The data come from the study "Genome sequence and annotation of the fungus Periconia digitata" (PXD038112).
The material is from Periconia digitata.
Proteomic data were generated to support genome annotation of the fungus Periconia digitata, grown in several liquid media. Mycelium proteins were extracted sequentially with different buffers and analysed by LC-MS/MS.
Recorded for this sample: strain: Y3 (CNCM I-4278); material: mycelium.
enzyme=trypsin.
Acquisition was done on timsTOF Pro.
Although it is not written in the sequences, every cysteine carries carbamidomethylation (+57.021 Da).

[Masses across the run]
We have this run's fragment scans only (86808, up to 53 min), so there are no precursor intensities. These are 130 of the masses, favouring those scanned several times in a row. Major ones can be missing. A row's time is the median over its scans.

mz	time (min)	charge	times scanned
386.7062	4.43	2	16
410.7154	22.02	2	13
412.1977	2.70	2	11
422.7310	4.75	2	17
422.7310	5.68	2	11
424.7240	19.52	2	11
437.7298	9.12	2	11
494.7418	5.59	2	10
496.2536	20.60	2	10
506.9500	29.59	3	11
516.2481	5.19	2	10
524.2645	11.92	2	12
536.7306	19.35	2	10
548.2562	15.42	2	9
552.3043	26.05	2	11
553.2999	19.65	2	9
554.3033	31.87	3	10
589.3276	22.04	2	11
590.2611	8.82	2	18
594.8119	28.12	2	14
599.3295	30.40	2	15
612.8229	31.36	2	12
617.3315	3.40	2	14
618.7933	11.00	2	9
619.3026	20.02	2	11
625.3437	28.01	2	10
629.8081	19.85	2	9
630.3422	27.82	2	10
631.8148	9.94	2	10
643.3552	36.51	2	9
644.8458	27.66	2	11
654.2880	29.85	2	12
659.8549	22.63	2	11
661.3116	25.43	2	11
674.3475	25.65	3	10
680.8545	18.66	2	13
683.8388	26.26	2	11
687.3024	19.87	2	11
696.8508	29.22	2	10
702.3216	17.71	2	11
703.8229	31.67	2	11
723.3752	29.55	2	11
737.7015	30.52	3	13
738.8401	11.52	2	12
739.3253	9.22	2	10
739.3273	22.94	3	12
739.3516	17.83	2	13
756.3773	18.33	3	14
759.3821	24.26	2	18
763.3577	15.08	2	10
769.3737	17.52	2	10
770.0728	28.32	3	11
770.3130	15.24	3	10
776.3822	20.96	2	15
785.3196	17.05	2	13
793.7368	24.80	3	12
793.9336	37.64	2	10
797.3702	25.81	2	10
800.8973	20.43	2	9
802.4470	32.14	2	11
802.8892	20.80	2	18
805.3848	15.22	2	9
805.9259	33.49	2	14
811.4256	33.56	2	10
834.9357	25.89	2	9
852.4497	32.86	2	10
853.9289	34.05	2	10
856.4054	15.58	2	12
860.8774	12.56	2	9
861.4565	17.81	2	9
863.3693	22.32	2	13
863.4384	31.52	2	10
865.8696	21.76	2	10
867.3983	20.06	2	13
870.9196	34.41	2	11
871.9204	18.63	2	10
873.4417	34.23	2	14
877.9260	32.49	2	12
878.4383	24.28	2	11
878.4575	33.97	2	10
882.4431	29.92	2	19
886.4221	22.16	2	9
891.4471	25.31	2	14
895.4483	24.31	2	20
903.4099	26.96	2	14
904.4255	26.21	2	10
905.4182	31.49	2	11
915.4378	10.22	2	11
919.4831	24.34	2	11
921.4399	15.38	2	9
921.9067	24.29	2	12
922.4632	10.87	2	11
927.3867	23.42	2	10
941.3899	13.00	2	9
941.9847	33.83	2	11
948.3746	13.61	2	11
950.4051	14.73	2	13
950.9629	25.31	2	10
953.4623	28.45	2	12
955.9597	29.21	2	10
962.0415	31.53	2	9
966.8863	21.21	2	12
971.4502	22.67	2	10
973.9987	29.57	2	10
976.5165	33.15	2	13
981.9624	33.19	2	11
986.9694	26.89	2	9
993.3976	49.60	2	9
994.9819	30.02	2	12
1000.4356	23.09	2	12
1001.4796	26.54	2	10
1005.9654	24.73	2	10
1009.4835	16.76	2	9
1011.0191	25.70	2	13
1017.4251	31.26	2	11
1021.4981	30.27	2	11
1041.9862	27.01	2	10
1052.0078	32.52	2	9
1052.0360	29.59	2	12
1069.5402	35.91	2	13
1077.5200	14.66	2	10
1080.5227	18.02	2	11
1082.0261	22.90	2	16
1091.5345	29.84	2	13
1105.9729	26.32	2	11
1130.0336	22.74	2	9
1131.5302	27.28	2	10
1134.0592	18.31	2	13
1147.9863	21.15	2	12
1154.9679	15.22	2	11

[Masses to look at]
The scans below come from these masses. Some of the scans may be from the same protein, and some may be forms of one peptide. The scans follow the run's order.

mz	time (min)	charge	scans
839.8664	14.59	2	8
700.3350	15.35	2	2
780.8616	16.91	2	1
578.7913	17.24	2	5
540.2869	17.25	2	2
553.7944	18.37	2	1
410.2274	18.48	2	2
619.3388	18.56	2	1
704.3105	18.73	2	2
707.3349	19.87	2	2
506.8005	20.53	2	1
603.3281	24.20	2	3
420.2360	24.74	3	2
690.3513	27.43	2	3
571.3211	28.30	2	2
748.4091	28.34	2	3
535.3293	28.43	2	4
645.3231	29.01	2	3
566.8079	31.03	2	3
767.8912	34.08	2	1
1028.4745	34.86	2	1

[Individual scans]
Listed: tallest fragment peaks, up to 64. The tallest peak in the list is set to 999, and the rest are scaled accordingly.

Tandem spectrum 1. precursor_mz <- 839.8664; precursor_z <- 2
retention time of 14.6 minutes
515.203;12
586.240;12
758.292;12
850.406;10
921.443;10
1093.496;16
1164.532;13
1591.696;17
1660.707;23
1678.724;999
Proposed sequence: SPDQSAGDASDSSVLDK
Chance of being right: 90%
Source protein: Dihydroorotate dehydrogenase (quinone), mitochondrial (PDIGIT_LOCUS10199, A0A9W4ULJ8)
Peaks accounted for: 515.20 (b5), 586.24 (b6), 758.29 (b8), 850.41 (y8), 921.44 (y9), 1093.50 (y11), 1164.53 (y12), 1591.70 (y16), 1678.72 (precursor)

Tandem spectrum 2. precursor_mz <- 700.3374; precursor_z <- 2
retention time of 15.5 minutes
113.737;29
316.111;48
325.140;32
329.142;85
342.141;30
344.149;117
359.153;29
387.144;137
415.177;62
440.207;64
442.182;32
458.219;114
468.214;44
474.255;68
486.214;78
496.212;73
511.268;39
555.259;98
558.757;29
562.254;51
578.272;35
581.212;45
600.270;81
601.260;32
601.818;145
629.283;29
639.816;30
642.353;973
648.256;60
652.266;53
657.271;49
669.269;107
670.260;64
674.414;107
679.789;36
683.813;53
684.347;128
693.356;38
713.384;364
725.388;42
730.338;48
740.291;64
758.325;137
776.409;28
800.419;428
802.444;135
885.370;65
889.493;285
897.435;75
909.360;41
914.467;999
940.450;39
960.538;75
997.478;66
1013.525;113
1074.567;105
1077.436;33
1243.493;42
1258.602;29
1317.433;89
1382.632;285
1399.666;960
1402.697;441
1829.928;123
Proposed sequence: AADEVNSAPAAIDR
Chance of being right: 90%
Source protein: eIF-2-alpha kinase activator GCN1 (PDIGIT_LOCUS8385, A0A9W4UG04)
Peaks accounted for: 316.11 (int ADE), 359.15 (a4), 387.14 (b4), 415.18 (int ADEV), 458.22 (a5), 468.21 (b5-H2O), 474.26 (y4), 486.21 (b5), 600.27 (b6), 642.35 (y6), 669.27 (b7-H2O), 670.26 (b7-NH3), 713.38 (y7), 758.33 (b8), 800.42 (y8), 897.44 (y9-NH3), 914.47 (y9), 997.48 (b11), 1013.53 (y10), 1399.67 (precursor)

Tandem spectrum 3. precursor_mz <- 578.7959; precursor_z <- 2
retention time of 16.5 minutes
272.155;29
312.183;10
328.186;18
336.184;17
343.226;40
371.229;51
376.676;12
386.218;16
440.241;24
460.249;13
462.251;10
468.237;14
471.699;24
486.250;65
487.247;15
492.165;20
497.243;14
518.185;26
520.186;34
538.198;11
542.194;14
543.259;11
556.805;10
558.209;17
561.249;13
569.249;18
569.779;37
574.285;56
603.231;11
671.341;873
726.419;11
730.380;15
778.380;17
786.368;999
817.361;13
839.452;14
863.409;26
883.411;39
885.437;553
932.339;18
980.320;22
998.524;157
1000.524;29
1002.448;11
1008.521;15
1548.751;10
Proposed sequence: SALVDPNGEVR
Chance of being right: 99%
Source protein: eIF-2-alpha kinase activator GCN1 (PDIGIT_LOCUS8385, A0A9W4UG04)
Peaks accounted for: 272.16 (b3), 328.19 (int LVD), 371.23 (b4), 460.25 (y4), 468.24 (b5-H2O), 486.25 (b5), 574.29 (y5), 671.34 (y6), 786.37 (y7), 883.41 (b9), 885.44 (y8), 998.52 (y9)

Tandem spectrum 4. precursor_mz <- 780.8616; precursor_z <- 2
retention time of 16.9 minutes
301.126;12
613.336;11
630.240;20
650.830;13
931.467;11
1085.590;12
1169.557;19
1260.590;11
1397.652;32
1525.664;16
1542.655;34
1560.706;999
Proposed sequence: YHDDVEENVELAK
Chance of being right: 85%
Source protein: eIF-2-alpha kinase activator GCN1 (PDIGIT_LOCUS8385, A0A9W4UG04)
Peaks accounted for: 301.13 (b2), 630.24 (b5), 931.47 (y8), 1260.59 (y11), 1397.65 (y12), 1560.71 (precursor)

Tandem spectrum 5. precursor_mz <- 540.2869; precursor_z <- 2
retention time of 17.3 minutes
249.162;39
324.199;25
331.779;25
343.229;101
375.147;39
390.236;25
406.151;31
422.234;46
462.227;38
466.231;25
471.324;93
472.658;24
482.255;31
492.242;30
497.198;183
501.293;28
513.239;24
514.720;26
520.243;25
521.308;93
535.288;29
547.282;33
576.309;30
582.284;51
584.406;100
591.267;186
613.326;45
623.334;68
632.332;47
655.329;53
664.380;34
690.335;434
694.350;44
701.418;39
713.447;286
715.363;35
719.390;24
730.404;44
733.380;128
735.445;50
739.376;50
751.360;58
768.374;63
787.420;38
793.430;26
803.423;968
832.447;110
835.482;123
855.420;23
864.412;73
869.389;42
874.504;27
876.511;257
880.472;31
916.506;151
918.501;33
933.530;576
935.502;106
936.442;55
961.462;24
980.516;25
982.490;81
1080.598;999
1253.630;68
Proposed sequence: YLLVENSNK
Chance of being right: 90%
Source protein: eIF-2-alpha kinase activator GCN1 (PDIGIT_LOCUS8385, A0A9W4UG04)
Peaks accounted for: 249.16 (a2), 390.24 (b3), 462.23 (y4), 591.27 (y5), 690.34 (y6), 715.36 (b6-NH3), 803.42 (y7), 916.51 (y8)

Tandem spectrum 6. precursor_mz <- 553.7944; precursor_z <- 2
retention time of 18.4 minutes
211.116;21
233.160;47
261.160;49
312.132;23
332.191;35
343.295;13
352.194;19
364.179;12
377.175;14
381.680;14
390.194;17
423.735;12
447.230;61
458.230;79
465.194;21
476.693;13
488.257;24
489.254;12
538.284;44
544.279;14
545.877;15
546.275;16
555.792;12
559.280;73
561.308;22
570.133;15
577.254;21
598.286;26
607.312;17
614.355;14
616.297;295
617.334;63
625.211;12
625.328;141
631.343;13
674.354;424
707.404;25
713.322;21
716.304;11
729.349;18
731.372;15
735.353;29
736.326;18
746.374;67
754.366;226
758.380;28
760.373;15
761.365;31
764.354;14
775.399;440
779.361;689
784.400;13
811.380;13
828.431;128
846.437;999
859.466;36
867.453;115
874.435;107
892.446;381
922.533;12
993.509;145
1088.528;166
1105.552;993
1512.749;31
Proposed sequence: IFATGGITNGR
Chance of being right: 99%
Source protein: Dihydroorotate dehydrogenase (quinone), mitochondrial (PDIGIT_LOCUS10199, A0A9W4ULJ8)
Peaks accounted for: 233.16 (a2), 261.16 (b2), 332.19 (b3), 447.23 (y4), 488.26 (y10-H2O 2+), 617.33 (y6), 674.35 (y7), 758.38 (y8-NH3), 775.40 (y8), 828.43 (y9-H2O), 846.44 (y9), 993.51 (y10)

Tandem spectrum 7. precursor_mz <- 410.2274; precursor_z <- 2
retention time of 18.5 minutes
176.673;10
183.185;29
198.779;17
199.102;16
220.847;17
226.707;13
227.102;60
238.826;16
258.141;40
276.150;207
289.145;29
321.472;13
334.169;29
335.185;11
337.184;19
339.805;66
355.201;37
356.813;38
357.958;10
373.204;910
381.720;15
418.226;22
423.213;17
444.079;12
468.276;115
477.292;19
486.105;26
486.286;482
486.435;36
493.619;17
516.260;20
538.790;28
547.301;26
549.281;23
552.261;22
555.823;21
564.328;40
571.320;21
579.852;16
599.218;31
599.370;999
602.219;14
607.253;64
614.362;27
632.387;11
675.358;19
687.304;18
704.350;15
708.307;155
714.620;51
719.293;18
Proposed sequence: GYLLPEK
Chance of being right: 99%
Source protein: Dihydroorotate dehydrogenase (quinone), mitochondrial (PDIGIT_LOCUS10199, A0A9W4ULJ8)
Peaks accounted for: 227.10 (int PE), 258.14 (y2-H2O), 276.15 (y2), 334.17 (b3), 373.20 (y3), 381.72 (y6 2+), 468.28 (y4-H2O), 486.29 (y4), 599.37 (y5)

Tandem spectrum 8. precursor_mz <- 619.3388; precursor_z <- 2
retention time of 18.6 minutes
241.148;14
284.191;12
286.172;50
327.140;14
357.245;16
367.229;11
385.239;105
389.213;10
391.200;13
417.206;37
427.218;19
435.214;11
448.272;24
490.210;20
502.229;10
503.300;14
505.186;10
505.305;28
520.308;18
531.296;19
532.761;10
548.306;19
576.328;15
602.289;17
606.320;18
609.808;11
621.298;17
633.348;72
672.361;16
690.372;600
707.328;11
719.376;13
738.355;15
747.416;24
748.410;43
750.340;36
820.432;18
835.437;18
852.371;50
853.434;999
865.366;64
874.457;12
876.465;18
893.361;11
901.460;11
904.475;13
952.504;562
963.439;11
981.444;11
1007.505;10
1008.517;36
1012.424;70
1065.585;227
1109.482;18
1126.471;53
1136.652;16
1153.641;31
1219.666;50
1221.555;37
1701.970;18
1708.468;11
Proposed sequence: TAIVYGGAGTISK
Chance of being right: 99%
Source protein: Dihydroorotate dehydrogenase (quinone), mitochondrial (PDIGIT_LOCUS10199, A0A9W4ULJ8)
Peaks accounted for: 286.17 (b3), 357.25 (a4), 367.23 (b4-H2O), 385.24 (b4), 427.22 (y9 2+), 448.27 (y4), 505.31 (y5), 520.31 (a5), 548.31 (b5), 576.33 (y6), 633.35 (y7), 672.36 (y8-H2O), 690.37 (y8), 835.44 (y9-H2O), 853.43 (y9), 952.50 (y10), 1065.59 (y11), 1136.65 (y12)

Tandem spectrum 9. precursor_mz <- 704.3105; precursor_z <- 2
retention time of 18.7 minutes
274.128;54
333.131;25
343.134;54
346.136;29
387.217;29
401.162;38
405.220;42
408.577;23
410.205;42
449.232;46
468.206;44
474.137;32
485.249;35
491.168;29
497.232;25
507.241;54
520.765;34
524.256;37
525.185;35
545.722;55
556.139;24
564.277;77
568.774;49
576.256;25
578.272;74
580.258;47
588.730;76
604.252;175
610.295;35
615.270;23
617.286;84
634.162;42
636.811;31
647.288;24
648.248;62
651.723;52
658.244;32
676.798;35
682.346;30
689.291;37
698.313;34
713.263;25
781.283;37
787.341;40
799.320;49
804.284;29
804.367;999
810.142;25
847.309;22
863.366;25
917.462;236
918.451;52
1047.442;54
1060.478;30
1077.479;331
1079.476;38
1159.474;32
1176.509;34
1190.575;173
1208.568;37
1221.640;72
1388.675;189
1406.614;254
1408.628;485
Proposed sequence: GCICLPEETSNK
Chance of being right: 99%
Source protein: eIF-2-alpha kinase activator GCN1 (PDIGIT_LOCUS8385, A0A9W4UG04)
Peaks accounted for: 449.23 (y4), 491.17 (b4), 576.26 (a5), 578.27 (y5), 604.25 (b5), 787.34 (y7-NH3), 804.37 (y7), 917.46 (y8), 1077.48 (y9), 1190.58 (y10)

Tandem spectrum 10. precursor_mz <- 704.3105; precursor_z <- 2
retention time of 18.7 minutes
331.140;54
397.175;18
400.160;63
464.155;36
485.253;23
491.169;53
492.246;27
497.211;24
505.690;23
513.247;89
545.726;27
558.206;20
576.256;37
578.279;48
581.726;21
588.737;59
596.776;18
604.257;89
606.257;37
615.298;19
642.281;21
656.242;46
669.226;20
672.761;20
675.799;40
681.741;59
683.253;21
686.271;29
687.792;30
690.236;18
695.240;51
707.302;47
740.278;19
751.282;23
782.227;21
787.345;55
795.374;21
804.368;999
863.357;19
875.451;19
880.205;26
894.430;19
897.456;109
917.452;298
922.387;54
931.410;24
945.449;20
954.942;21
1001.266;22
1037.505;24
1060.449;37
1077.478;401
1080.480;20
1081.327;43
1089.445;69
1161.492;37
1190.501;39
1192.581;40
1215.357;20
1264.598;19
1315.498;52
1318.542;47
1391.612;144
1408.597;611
The same precursor as scan 9 and at about the same time. Recurring here: that scan's b4, b5, y5, y7, y8 and y9.
Proposed sequence: GCICLPEETSNK
Chance of being right: 99%
Source protein: eIF-2-alpha kinase activator GCN1 (PDIGIT_LOCUS8385, A0A9W4UG04)
Peaks accounted for: 331.14 (b3), 491.17 (b4), 576.26 (a5), 578.28 (y5), 604.26 (b5), 675.80 (y11 2+), 707.30 (y6), 787.35 (y7-NH3), 804.37 (y7), 917.45 (y8), 1060.45 (b9), 1077.48 (y9)

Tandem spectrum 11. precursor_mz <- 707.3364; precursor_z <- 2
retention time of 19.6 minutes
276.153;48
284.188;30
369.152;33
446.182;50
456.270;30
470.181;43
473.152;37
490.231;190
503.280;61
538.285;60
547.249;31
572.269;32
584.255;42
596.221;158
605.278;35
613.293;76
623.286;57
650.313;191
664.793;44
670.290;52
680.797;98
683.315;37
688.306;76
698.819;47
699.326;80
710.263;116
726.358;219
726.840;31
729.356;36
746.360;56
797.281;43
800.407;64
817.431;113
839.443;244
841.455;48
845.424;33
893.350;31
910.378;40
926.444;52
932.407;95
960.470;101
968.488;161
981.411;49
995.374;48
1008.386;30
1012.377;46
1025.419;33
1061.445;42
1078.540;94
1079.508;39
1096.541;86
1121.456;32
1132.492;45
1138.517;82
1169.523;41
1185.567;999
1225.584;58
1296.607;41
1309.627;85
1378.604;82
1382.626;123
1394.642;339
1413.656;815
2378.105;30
Proposed sequence: TSEQELSTYVEK
Chance of being right: 99%
Source protein: eIF-2-alpha kinase activator GCN1 (PDIGIT_LOCUS8385, A0A9W4UG04)
Peaks accounted for: 276.15 (y2), 446.18 (b4), 538.29 (y4), 613.29 (y10 2+), 670.29 (b6-H2O), 688.31 (b6), 698.82 (precursor-NH3 2+), 726.36 (y6), 839.44 (y7), 968.49 (y8), 1078.54 (y9-H2O), 1079.51 (y9-NH3), 1096.54 (y9), 1138.52 (b10), 1225.58 (y10), 1413.66 (precursor)

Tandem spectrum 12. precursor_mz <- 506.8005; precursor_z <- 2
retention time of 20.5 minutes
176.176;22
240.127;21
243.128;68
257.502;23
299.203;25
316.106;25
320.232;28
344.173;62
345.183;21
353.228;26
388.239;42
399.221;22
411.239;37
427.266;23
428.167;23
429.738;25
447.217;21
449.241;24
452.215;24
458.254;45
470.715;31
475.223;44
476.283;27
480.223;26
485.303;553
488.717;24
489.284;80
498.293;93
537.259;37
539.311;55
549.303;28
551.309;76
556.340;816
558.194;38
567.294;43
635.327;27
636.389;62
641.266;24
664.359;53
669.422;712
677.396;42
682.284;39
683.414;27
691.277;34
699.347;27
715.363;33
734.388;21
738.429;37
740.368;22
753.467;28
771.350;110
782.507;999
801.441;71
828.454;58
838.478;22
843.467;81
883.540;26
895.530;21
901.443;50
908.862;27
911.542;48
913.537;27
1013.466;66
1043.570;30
Proposed sequence: TEIIAPIQK
Chance of being right: 99%
Source protein: eIF-2-alpha kinase activator GCN1 (PDIGIT_LOCUS8385, A0A9W4UG04)
Peaks accounted for: 344.17 (b3), 485.30 (y4), 498.29 (precursor-NH3 2+), 539.31 (y5-NH3), 556.34 (y5), 669.42 (y6), 738.43 (b7), 782.51 (y7), 911.54 (y8)

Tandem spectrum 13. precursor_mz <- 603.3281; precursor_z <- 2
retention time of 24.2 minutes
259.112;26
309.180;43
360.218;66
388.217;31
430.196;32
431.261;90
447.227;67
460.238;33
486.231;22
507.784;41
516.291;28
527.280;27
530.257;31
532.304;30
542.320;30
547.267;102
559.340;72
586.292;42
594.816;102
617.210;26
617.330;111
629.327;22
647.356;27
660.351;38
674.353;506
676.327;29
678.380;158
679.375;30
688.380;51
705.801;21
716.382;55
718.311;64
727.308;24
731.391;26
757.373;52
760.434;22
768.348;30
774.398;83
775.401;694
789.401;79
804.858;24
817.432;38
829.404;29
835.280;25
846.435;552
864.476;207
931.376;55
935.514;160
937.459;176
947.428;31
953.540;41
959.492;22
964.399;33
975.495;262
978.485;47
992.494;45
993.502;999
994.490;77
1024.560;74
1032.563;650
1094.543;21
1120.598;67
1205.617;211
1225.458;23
Relative to scan 6, this peptide measures about 99.07 Da heavier. The peaks in common include that scan's y4, y6, y7, y8, y9 and y10. Moved by the same mass: that scan's b3 to 431.26 (b4 here).
Proposed sequence: VIFATGGITNGR
Chance of being right: 99%
Source protein: Dihydroorotate dehydrogenase (quinone), mitochondrial (PDIGIT_LOCUS10199, A0A9W4ULJ8)
Peaks accounted for: 430.20 (y4-NH3), 431.26 (b4), 447.23 (y4), 532.30 (b5), 594.82 (precursor-NH3 2+), 617.33 (y6), 674.35 (y7), 775.40 (y8), 829.40 (y9-NH3), 846.44 (y9), 975.50 (y10-H2O), 993.50 (y10)

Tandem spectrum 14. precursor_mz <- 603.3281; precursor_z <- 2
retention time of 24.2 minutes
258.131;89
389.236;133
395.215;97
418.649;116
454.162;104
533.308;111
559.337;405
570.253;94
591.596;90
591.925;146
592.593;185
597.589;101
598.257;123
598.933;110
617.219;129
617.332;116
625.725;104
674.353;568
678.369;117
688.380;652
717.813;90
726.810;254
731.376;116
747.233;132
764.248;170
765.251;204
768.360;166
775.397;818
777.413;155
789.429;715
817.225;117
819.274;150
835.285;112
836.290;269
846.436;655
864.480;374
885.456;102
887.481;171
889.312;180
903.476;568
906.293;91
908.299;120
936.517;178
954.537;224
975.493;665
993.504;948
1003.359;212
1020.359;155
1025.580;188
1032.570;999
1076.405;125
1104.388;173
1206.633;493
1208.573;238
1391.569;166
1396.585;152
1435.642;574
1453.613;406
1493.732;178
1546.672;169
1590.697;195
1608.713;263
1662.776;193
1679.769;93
Same precursor as scan 13 and at about the same time. The peaks in common include that scan's y6, y7, y8, y9 and y10.
Proposed sequence: VIFATGGITNGR
Chance of being right: 90%
Source protein: Dihydroorotate dehydrogenase (quinone), mitochondrial (PDIGIT_LOCUS10199, A0A9W4ULJ8)
Peaks accounted for: 617.33 (y6), 674.35 (y7), 775.40 (y8), 846.44 (y9), 975.49 (y10-H2O), 993.50 (y10)

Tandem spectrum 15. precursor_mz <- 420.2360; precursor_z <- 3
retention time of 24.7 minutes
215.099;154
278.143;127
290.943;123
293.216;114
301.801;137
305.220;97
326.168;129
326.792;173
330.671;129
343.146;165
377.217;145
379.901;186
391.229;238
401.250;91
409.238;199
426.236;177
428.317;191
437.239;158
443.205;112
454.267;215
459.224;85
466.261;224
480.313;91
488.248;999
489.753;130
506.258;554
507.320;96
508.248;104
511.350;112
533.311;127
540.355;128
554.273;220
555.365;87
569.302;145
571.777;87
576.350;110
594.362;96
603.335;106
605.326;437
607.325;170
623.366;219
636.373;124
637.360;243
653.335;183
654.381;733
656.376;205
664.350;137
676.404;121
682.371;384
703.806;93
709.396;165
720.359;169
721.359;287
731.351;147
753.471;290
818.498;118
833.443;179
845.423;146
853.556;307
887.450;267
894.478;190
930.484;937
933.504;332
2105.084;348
Proposed sequence: unidentified

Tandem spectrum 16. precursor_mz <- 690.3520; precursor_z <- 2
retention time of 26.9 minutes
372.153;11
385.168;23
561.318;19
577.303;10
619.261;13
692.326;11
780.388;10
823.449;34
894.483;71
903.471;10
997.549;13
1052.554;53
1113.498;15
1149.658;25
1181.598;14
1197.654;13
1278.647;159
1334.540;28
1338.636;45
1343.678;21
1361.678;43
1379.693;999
Proposed sequence: TPEGTAYVDVLSK
Chance of being right: 99%
Source protein: eIF-2-alpha kinase activator GCN1 (PDIGIT_LOCUS8385, A0A9W4UG04)
Peaks accounted for: 385.17 (b4), 561.32 (y5), 823.45 (y7), 894.48 (y8), 1052.55 (y10), 1181.60 (y11), 1278.65 (y12), 1379.69 (precursor)

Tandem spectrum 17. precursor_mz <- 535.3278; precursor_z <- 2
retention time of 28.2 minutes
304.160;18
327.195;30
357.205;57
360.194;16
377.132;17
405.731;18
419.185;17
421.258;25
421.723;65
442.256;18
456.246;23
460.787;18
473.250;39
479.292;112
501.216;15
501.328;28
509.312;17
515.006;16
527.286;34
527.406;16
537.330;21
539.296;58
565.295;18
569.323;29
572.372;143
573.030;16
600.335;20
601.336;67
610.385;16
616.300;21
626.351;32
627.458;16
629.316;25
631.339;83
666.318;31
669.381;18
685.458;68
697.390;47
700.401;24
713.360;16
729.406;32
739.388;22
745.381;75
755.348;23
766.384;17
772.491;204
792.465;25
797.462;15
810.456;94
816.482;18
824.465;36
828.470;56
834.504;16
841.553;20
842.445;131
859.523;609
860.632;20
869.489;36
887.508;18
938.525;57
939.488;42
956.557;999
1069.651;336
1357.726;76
Proposed sequence: IPSSIAAVALK
Chance of being right: 99%
Source protein: eIF-2-alpha kinase activator GCN1 (PDIGIT_LOCUS8385, A0A9W4UG04)
Peaks accounted for: 421.26 (y9-H2O 2+), 456.25 (int PSSIA), 501.33 (y5), 569.32 (b6), 572.37 (y6), 685.46 (y7), 772.49 (y8), 792.47 (b9-H2O), 810.46 (b9), 859.52 (y9), 956.56 (y10), 1069.65 (precursor)

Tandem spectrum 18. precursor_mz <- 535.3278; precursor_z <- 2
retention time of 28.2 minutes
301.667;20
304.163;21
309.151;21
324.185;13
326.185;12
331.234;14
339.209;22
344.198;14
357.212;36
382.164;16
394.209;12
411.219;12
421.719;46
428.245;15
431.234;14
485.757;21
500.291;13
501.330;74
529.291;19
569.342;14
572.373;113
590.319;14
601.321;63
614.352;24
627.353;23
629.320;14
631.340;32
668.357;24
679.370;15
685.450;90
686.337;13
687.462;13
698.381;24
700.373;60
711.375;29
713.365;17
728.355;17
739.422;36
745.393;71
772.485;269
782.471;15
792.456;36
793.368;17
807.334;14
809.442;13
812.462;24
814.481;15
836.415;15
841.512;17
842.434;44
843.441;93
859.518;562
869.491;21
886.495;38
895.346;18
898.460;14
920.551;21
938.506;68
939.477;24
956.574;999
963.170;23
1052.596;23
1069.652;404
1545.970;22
The same precursor as scan 17 and at about the same time. Recurring here: that scan's y5, y6, y7, y8, y9 and y10.
Proposed sequence: IPSSIAAVALK
Chance of being right: 99%
Source protein: eIF-2-alpha kinase activator GCN1 (PDIGIT_LOCUS8385, A0A9W4UG04)
Peaks accounted for: 331.23 (y3), 501.33 (y5), 572.37 (y6), 685.45 (y7), 739.42 (b8), 772.49 (y8), 792.46 (b9-H2O), 841.51 (y9-H2O), 859.52 (y9), 956.57 (y10), 1069.65 (precursor)

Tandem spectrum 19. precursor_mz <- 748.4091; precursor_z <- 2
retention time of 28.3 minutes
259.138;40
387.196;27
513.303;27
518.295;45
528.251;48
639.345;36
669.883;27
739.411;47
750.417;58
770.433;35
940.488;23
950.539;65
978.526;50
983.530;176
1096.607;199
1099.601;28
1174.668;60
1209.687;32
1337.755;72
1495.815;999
Proposed sequence: ASQIIGSLAHLTER
Chance of being right: 90%
Source protein: eIF-2-alpha kinase activator GCN1 (PDIGIT_LOCUS8385, A0A9W4UG04)
Peaks accounted for: 259.14 (a3), 387.20 (y3-H2O), 513.30 (b5), 518.30 (y4), 639.35 (b7-H2O), 739.41 (precursor-H2O 2+), 770.43 (b8), 950.54 (a10), 978.53 (b10), 983.53 (y9), 1096.61 (y10), 1174.67 (b12-H2O), 1209.69 (y11), 1337.76 (y12), 1495.82 (precursor)

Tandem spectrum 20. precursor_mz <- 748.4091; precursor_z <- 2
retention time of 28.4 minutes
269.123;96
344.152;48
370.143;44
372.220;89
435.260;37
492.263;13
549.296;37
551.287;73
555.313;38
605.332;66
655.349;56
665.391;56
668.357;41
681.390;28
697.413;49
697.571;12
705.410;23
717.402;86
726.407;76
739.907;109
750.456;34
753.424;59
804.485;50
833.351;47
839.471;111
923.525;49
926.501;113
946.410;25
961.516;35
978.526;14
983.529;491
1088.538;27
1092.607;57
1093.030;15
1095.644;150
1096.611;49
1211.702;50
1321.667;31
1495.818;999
Same precursor as scan 19 and at about the same time. Recurring here: scan 19's b10, y9 and y10.
Proposed sequence: ASQIIGSLAHLTER
Chance of being right: 90%
Source protein: eIF-2-alpha kinase activator GCN1 (PDIGIT_LOCUS8385, A0A9W4UG04)
Peaks accounted for: 269.12 (b3-H2O), 492.26 (y9 2+), 655.35 (y5), 739.91 (precursor-NH3 2+), 753.42 (b8-NH3), 839.47 (y7), 926.50 (y8), 961.52 (b10-NH3), 978.53 (b10), 983.53 (y9), 1096.61 (y10), 1495.82 (precursor)

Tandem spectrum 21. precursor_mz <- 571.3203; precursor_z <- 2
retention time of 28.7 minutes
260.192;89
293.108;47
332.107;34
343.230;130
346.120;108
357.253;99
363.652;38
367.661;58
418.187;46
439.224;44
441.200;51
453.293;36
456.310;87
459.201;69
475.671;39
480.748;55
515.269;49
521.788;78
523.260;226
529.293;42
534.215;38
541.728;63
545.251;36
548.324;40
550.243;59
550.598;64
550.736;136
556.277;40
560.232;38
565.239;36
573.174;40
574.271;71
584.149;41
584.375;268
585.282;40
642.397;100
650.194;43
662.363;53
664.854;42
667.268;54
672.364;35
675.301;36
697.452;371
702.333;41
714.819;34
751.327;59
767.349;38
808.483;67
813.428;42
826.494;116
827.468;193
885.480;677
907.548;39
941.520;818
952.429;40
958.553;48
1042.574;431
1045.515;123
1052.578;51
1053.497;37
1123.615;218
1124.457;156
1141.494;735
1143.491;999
Proposed sequence: VTDEILNPLK
Chance of being right: 99%
Source protein: eIF-2-alpha kinase activator GCN1 (PDIGIT_LOCUS8385, A0A9W4UG04)
Peaks accounted for: 260.19 (y2), 346.12 (int TDE), 357.25 (y3), 459.20 (int TDEI), 521.79 (y9 2+), 584.38 (y5), 697.45 (y6), 808.48 (y7-H2O), 826.49 (y7), 941.52 (y8), 1042.57 (y9)

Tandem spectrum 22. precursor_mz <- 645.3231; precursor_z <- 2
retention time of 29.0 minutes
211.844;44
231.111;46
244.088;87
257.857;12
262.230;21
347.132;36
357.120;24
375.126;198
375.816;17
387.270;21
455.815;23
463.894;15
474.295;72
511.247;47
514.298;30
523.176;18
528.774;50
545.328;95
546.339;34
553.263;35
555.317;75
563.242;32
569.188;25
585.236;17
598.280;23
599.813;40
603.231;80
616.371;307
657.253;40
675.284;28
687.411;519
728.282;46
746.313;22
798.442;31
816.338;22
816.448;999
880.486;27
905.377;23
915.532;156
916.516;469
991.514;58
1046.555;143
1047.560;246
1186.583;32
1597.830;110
Proposed sequence: NEMVEAAASVIR
Chance of being right: 99%
Source protein: eIF-2-alpha kinase activator GCN1 (PDIGIT_LOCUS8385, A0A9W4UG04)
Peaks accounted for: 244.09 (b2), 347.13 (a3), 357.12 (b3-H2O), 375.13 (b3), 387.27 (y3), 474.30 (y4), 545.33 (y5), 585.24 (b5-H2O), 603.23 (b5), 616.37 (y6), 657.25 (b6-NH3), 687.41 (y7), 728.28 (b7-NH3), 798.44 (y8-H2O), 816.34 (b8), 816.45 (y8), 915.53 (y9), 1046.56 (y10)

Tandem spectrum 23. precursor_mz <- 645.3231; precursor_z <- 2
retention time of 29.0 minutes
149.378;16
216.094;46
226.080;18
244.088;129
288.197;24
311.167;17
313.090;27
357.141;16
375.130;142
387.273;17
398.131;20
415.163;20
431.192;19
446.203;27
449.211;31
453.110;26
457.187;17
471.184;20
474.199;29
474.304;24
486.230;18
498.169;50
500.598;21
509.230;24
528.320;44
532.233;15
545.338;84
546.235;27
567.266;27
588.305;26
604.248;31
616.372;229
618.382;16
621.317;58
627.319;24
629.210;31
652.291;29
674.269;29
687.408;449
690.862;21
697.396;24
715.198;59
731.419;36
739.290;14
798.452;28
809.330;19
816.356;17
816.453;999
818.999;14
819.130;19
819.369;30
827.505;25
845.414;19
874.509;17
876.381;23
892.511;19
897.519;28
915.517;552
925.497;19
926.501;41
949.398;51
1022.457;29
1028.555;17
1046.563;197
Same precursor as scan 22 and at about the same time. The peaks in common include scan 22's y3, y4, y5, y6, y7, y8, y9 and y10.
Proposed sequence: NEMVEAAASVIR
Chance of being right: 99%
Source protein: eIF-2-alpha kinase activator GCN1 (PDIGIT_LOCUS8385, A0A9W4UG04)
Peaks accounted for: 216.09 (a2), 226.08 (b2-H2O), 244.09 (b2), 288.20 (y2), 375.13 (b3), 387.27 (y3), 431.19 (int MVEA), 446.20 (a4), 474.20 (b4), 474.30 (y4), 528.32 (y5-NH3), 545.34 (y5), 588.31 (y11 2+), 616.37 (y6), 674.27 (b6), 687.41 (y7), 798.45 (y8-H2O), 816.36 (b8), 816.45 (y8), 897.52 (y9-H2O), 915.52 (y9), 1028.56 (y10-H2O), 1046.56 (y10)

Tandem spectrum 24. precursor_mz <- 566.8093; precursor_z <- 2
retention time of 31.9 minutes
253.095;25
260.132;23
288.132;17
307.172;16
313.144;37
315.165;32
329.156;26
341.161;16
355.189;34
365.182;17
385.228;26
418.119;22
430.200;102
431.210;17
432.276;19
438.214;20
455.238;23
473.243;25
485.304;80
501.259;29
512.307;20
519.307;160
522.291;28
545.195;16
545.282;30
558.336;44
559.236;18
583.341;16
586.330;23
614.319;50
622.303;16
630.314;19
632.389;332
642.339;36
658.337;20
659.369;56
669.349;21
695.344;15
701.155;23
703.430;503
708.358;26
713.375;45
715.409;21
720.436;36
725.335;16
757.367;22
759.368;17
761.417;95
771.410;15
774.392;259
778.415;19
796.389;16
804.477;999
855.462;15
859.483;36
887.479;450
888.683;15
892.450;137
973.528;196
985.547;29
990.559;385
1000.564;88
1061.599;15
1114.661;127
Proposed sequence: AAWTALSALTK
Chance of being right: 90%
Source protein: eIF-2-alpha kinase activator GCN1 (PDIGIT_LOCUS8385, A0A9W4UG04)
Peaks accounted for: 288.13 (int WT), 329.16 (b3), 430.20 (b4), 432.28 (y4), 519.31 (y5), 522.29 (y10-H2O 2+), 586.33 (a6), 614.32 (b6), 632.39 (y6), 703.43 (y7), 804.48 (y8), 973.53 (y9-NH3), 990.56 (y9), 1061.60 (y10)

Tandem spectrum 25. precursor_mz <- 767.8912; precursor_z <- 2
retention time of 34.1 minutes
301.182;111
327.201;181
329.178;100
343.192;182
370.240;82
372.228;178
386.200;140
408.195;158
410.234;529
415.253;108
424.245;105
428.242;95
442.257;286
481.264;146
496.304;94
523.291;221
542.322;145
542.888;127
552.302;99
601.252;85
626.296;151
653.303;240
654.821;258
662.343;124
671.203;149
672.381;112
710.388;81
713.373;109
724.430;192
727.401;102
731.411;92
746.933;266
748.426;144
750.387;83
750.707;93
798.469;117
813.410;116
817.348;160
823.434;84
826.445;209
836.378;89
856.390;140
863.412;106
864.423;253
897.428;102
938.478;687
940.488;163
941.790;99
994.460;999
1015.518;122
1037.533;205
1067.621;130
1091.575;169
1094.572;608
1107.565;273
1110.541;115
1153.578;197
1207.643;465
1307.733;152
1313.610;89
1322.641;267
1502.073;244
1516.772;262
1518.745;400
Proposed sequence: VLNTIMDNIITCK
Chance of being right: 99%
Source protein: eIF-2-alpha kinase activator GCN1 (PDIGIT_LOCUS8385, A0A9W4UG04)
Peaks accounted for: 327.20 (b3), 329.18 (int LNT), 408.20 (y3), 410.23 (b4-H2O), 428.24 (b4), 653.30 (y11-NH3 2+), 672.38 (b6), 863.41 (y7), 994.46 (y8), 1107.57 (y9), 1322.64 (y11)

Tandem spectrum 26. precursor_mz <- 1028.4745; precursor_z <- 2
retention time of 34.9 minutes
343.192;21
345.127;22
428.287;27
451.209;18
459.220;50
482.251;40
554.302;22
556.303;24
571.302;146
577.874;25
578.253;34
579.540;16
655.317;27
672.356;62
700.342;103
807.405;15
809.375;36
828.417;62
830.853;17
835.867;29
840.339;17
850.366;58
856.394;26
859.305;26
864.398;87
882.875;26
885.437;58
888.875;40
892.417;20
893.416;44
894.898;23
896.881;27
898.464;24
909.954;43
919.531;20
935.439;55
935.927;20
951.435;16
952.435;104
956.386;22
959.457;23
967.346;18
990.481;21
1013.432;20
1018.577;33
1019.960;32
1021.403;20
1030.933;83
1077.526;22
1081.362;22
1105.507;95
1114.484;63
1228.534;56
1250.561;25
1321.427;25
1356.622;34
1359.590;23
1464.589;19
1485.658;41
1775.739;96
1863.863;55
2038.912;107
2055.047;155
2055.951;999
Proposed sequence: DASALLEQGGYSGPQMFER
Chance of being right: 99%
Source protein: Dihydroorotate dehydrogenase (quinone), mitochondrial (PDIGIT_LOCUS10199, A0A9W4ULJ8)
Peaks accounted for: 571.30 (b6), 672.36 (a7), 700.34 (b7), 828.42 (b8), 856.39 (y15 2+), 864.40 (y7), 885.44 (b9), 935.44 (y17 2+), 951.44 (y8), 1019.96 (precursor-NH3 2+), 1105.51 (b11), 1114.48 (y9), 1228.53 (y11), 1356.62 (y12), 1485.66 (y13)

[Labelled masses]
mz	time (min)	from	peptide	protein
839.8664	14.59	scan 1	SPDQSAGDASDSSVLDK	Dihydroorotate dehydrogenase (quinone), mitochondrial (A0A9W4ULJ8)
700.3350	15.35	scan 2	AADEVNSAPAAIDR	eIF-2-alpha kinase activator GCN1 (A0A9W4UG04)
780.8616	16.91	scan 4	YHDDVEENVELAK	eIF-2-alpha kinase activator GCN1 (A0A9W4UG04)
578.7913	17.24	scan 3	SALVDPNGEVR	eIF-2-alpha kinase activator GCN1 (A0A9W4UG04)
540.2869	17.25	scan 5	YLLVENSNK	eIF-2-alpha kinase activator GCN1 (A0A9W4UG04)
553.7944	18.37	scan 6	IFATGGITNGR	Dihydroorotate dehydrogenase (quinone), mitochondrial (A0A9W4ULJ8)
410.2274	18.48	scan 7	GYLLPEK	Dihydroorotate dehydrogenase (quinone), mitochondrial (A0A9W4ULJ8)
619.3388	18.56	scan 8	TAIVYGGAGTISK	Dihydroorotate dehydrogenase (quinone), mitochondrial (A0A9W4ULJ8)
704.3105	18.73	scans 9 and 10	GCICLPEETSNK	eIF-2-alpha kinase activator GCN1 (A0A9W4UG04)
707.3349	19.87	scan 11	TSEQELSTYVEK	eIF-2-alpha kinase activator GCN1 (A0A9W4UG04)
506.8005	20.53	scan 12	TEIIAPIQK	eIF-2-alpha kinase activator GCN1 (A0A9W4UG04)
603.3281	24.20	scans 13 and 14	VIFATGGITNGR	Dihydroorotate dehydrogenase (quinone), mitochondrial (A0A9W4ULJ8)
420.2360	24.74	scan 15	unknown	-
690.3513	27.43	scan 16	TPEGTAYVDVLSK	eIF-2-alpha kinase activator GCN1 (A0A9W4UG04)
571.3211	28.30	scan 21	VTDEILNPLK	eIF-2-alpha kinase activator GCN1 (A0A9W4UG04)
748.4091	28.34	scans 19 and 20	ASQIIGSLAHLTER	eIF-2-alpha kinase activator GCN1 (A0A9W4UG04)
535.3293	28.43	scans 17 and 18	IPSSIAAVALK	eIF-2-alpha kinase activator GCN1 (A0A9W4UG04)
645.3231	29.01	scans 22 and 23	NEMVEAAASVIR	eIF-2-alpha kinase activator GCN1 (A0A9W4UG04)
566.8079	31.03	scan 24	AAWTALSALTK	eIF-2-alpha kinase activator GCN1 (A0A9W4UG04)
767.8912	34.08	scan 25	VLNTIMDNIITCK	eIF-2-alpha kinase activator GCN1 (A0A9W4UG04)
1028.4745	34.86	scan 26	DASALLEQGGYSGPQMFER	Dihydroorotate dehydrogenase (quinone), mitochondrial (A0A9W4ULJ8)

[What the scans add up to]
- Scans 1, 6, 7, 8, 13, 14 and 26: 6 peptides of Dihydroorotate dehydrogenase (quinone), mitochondrial (PDIGIT_LOCUS10199, A0A9W4ULJ8). These scans cover residues 376-401, 425-441, 506-517 and 534-546 of its 560 residues.
- Scans 2, 3, 4, 5, 9, 10, 11, 12, 16, 17, 18, 19, 20, 21, 22, 23, 24 and 25: 14 peptides of eIF-2-alpha kinase activator GCN1 (PDIGIT_LOCUS8385, A0A9W4UG04). These scans cover residues 3-16, 274-282, 356-365, 395-405, 669-680, 801-813, 1123-1135, 1264-1275, 1360-1371, 1625-1638, 1995-2005, 2100-2112, 2199-2209 and 2512-2520 of its 2683 residues.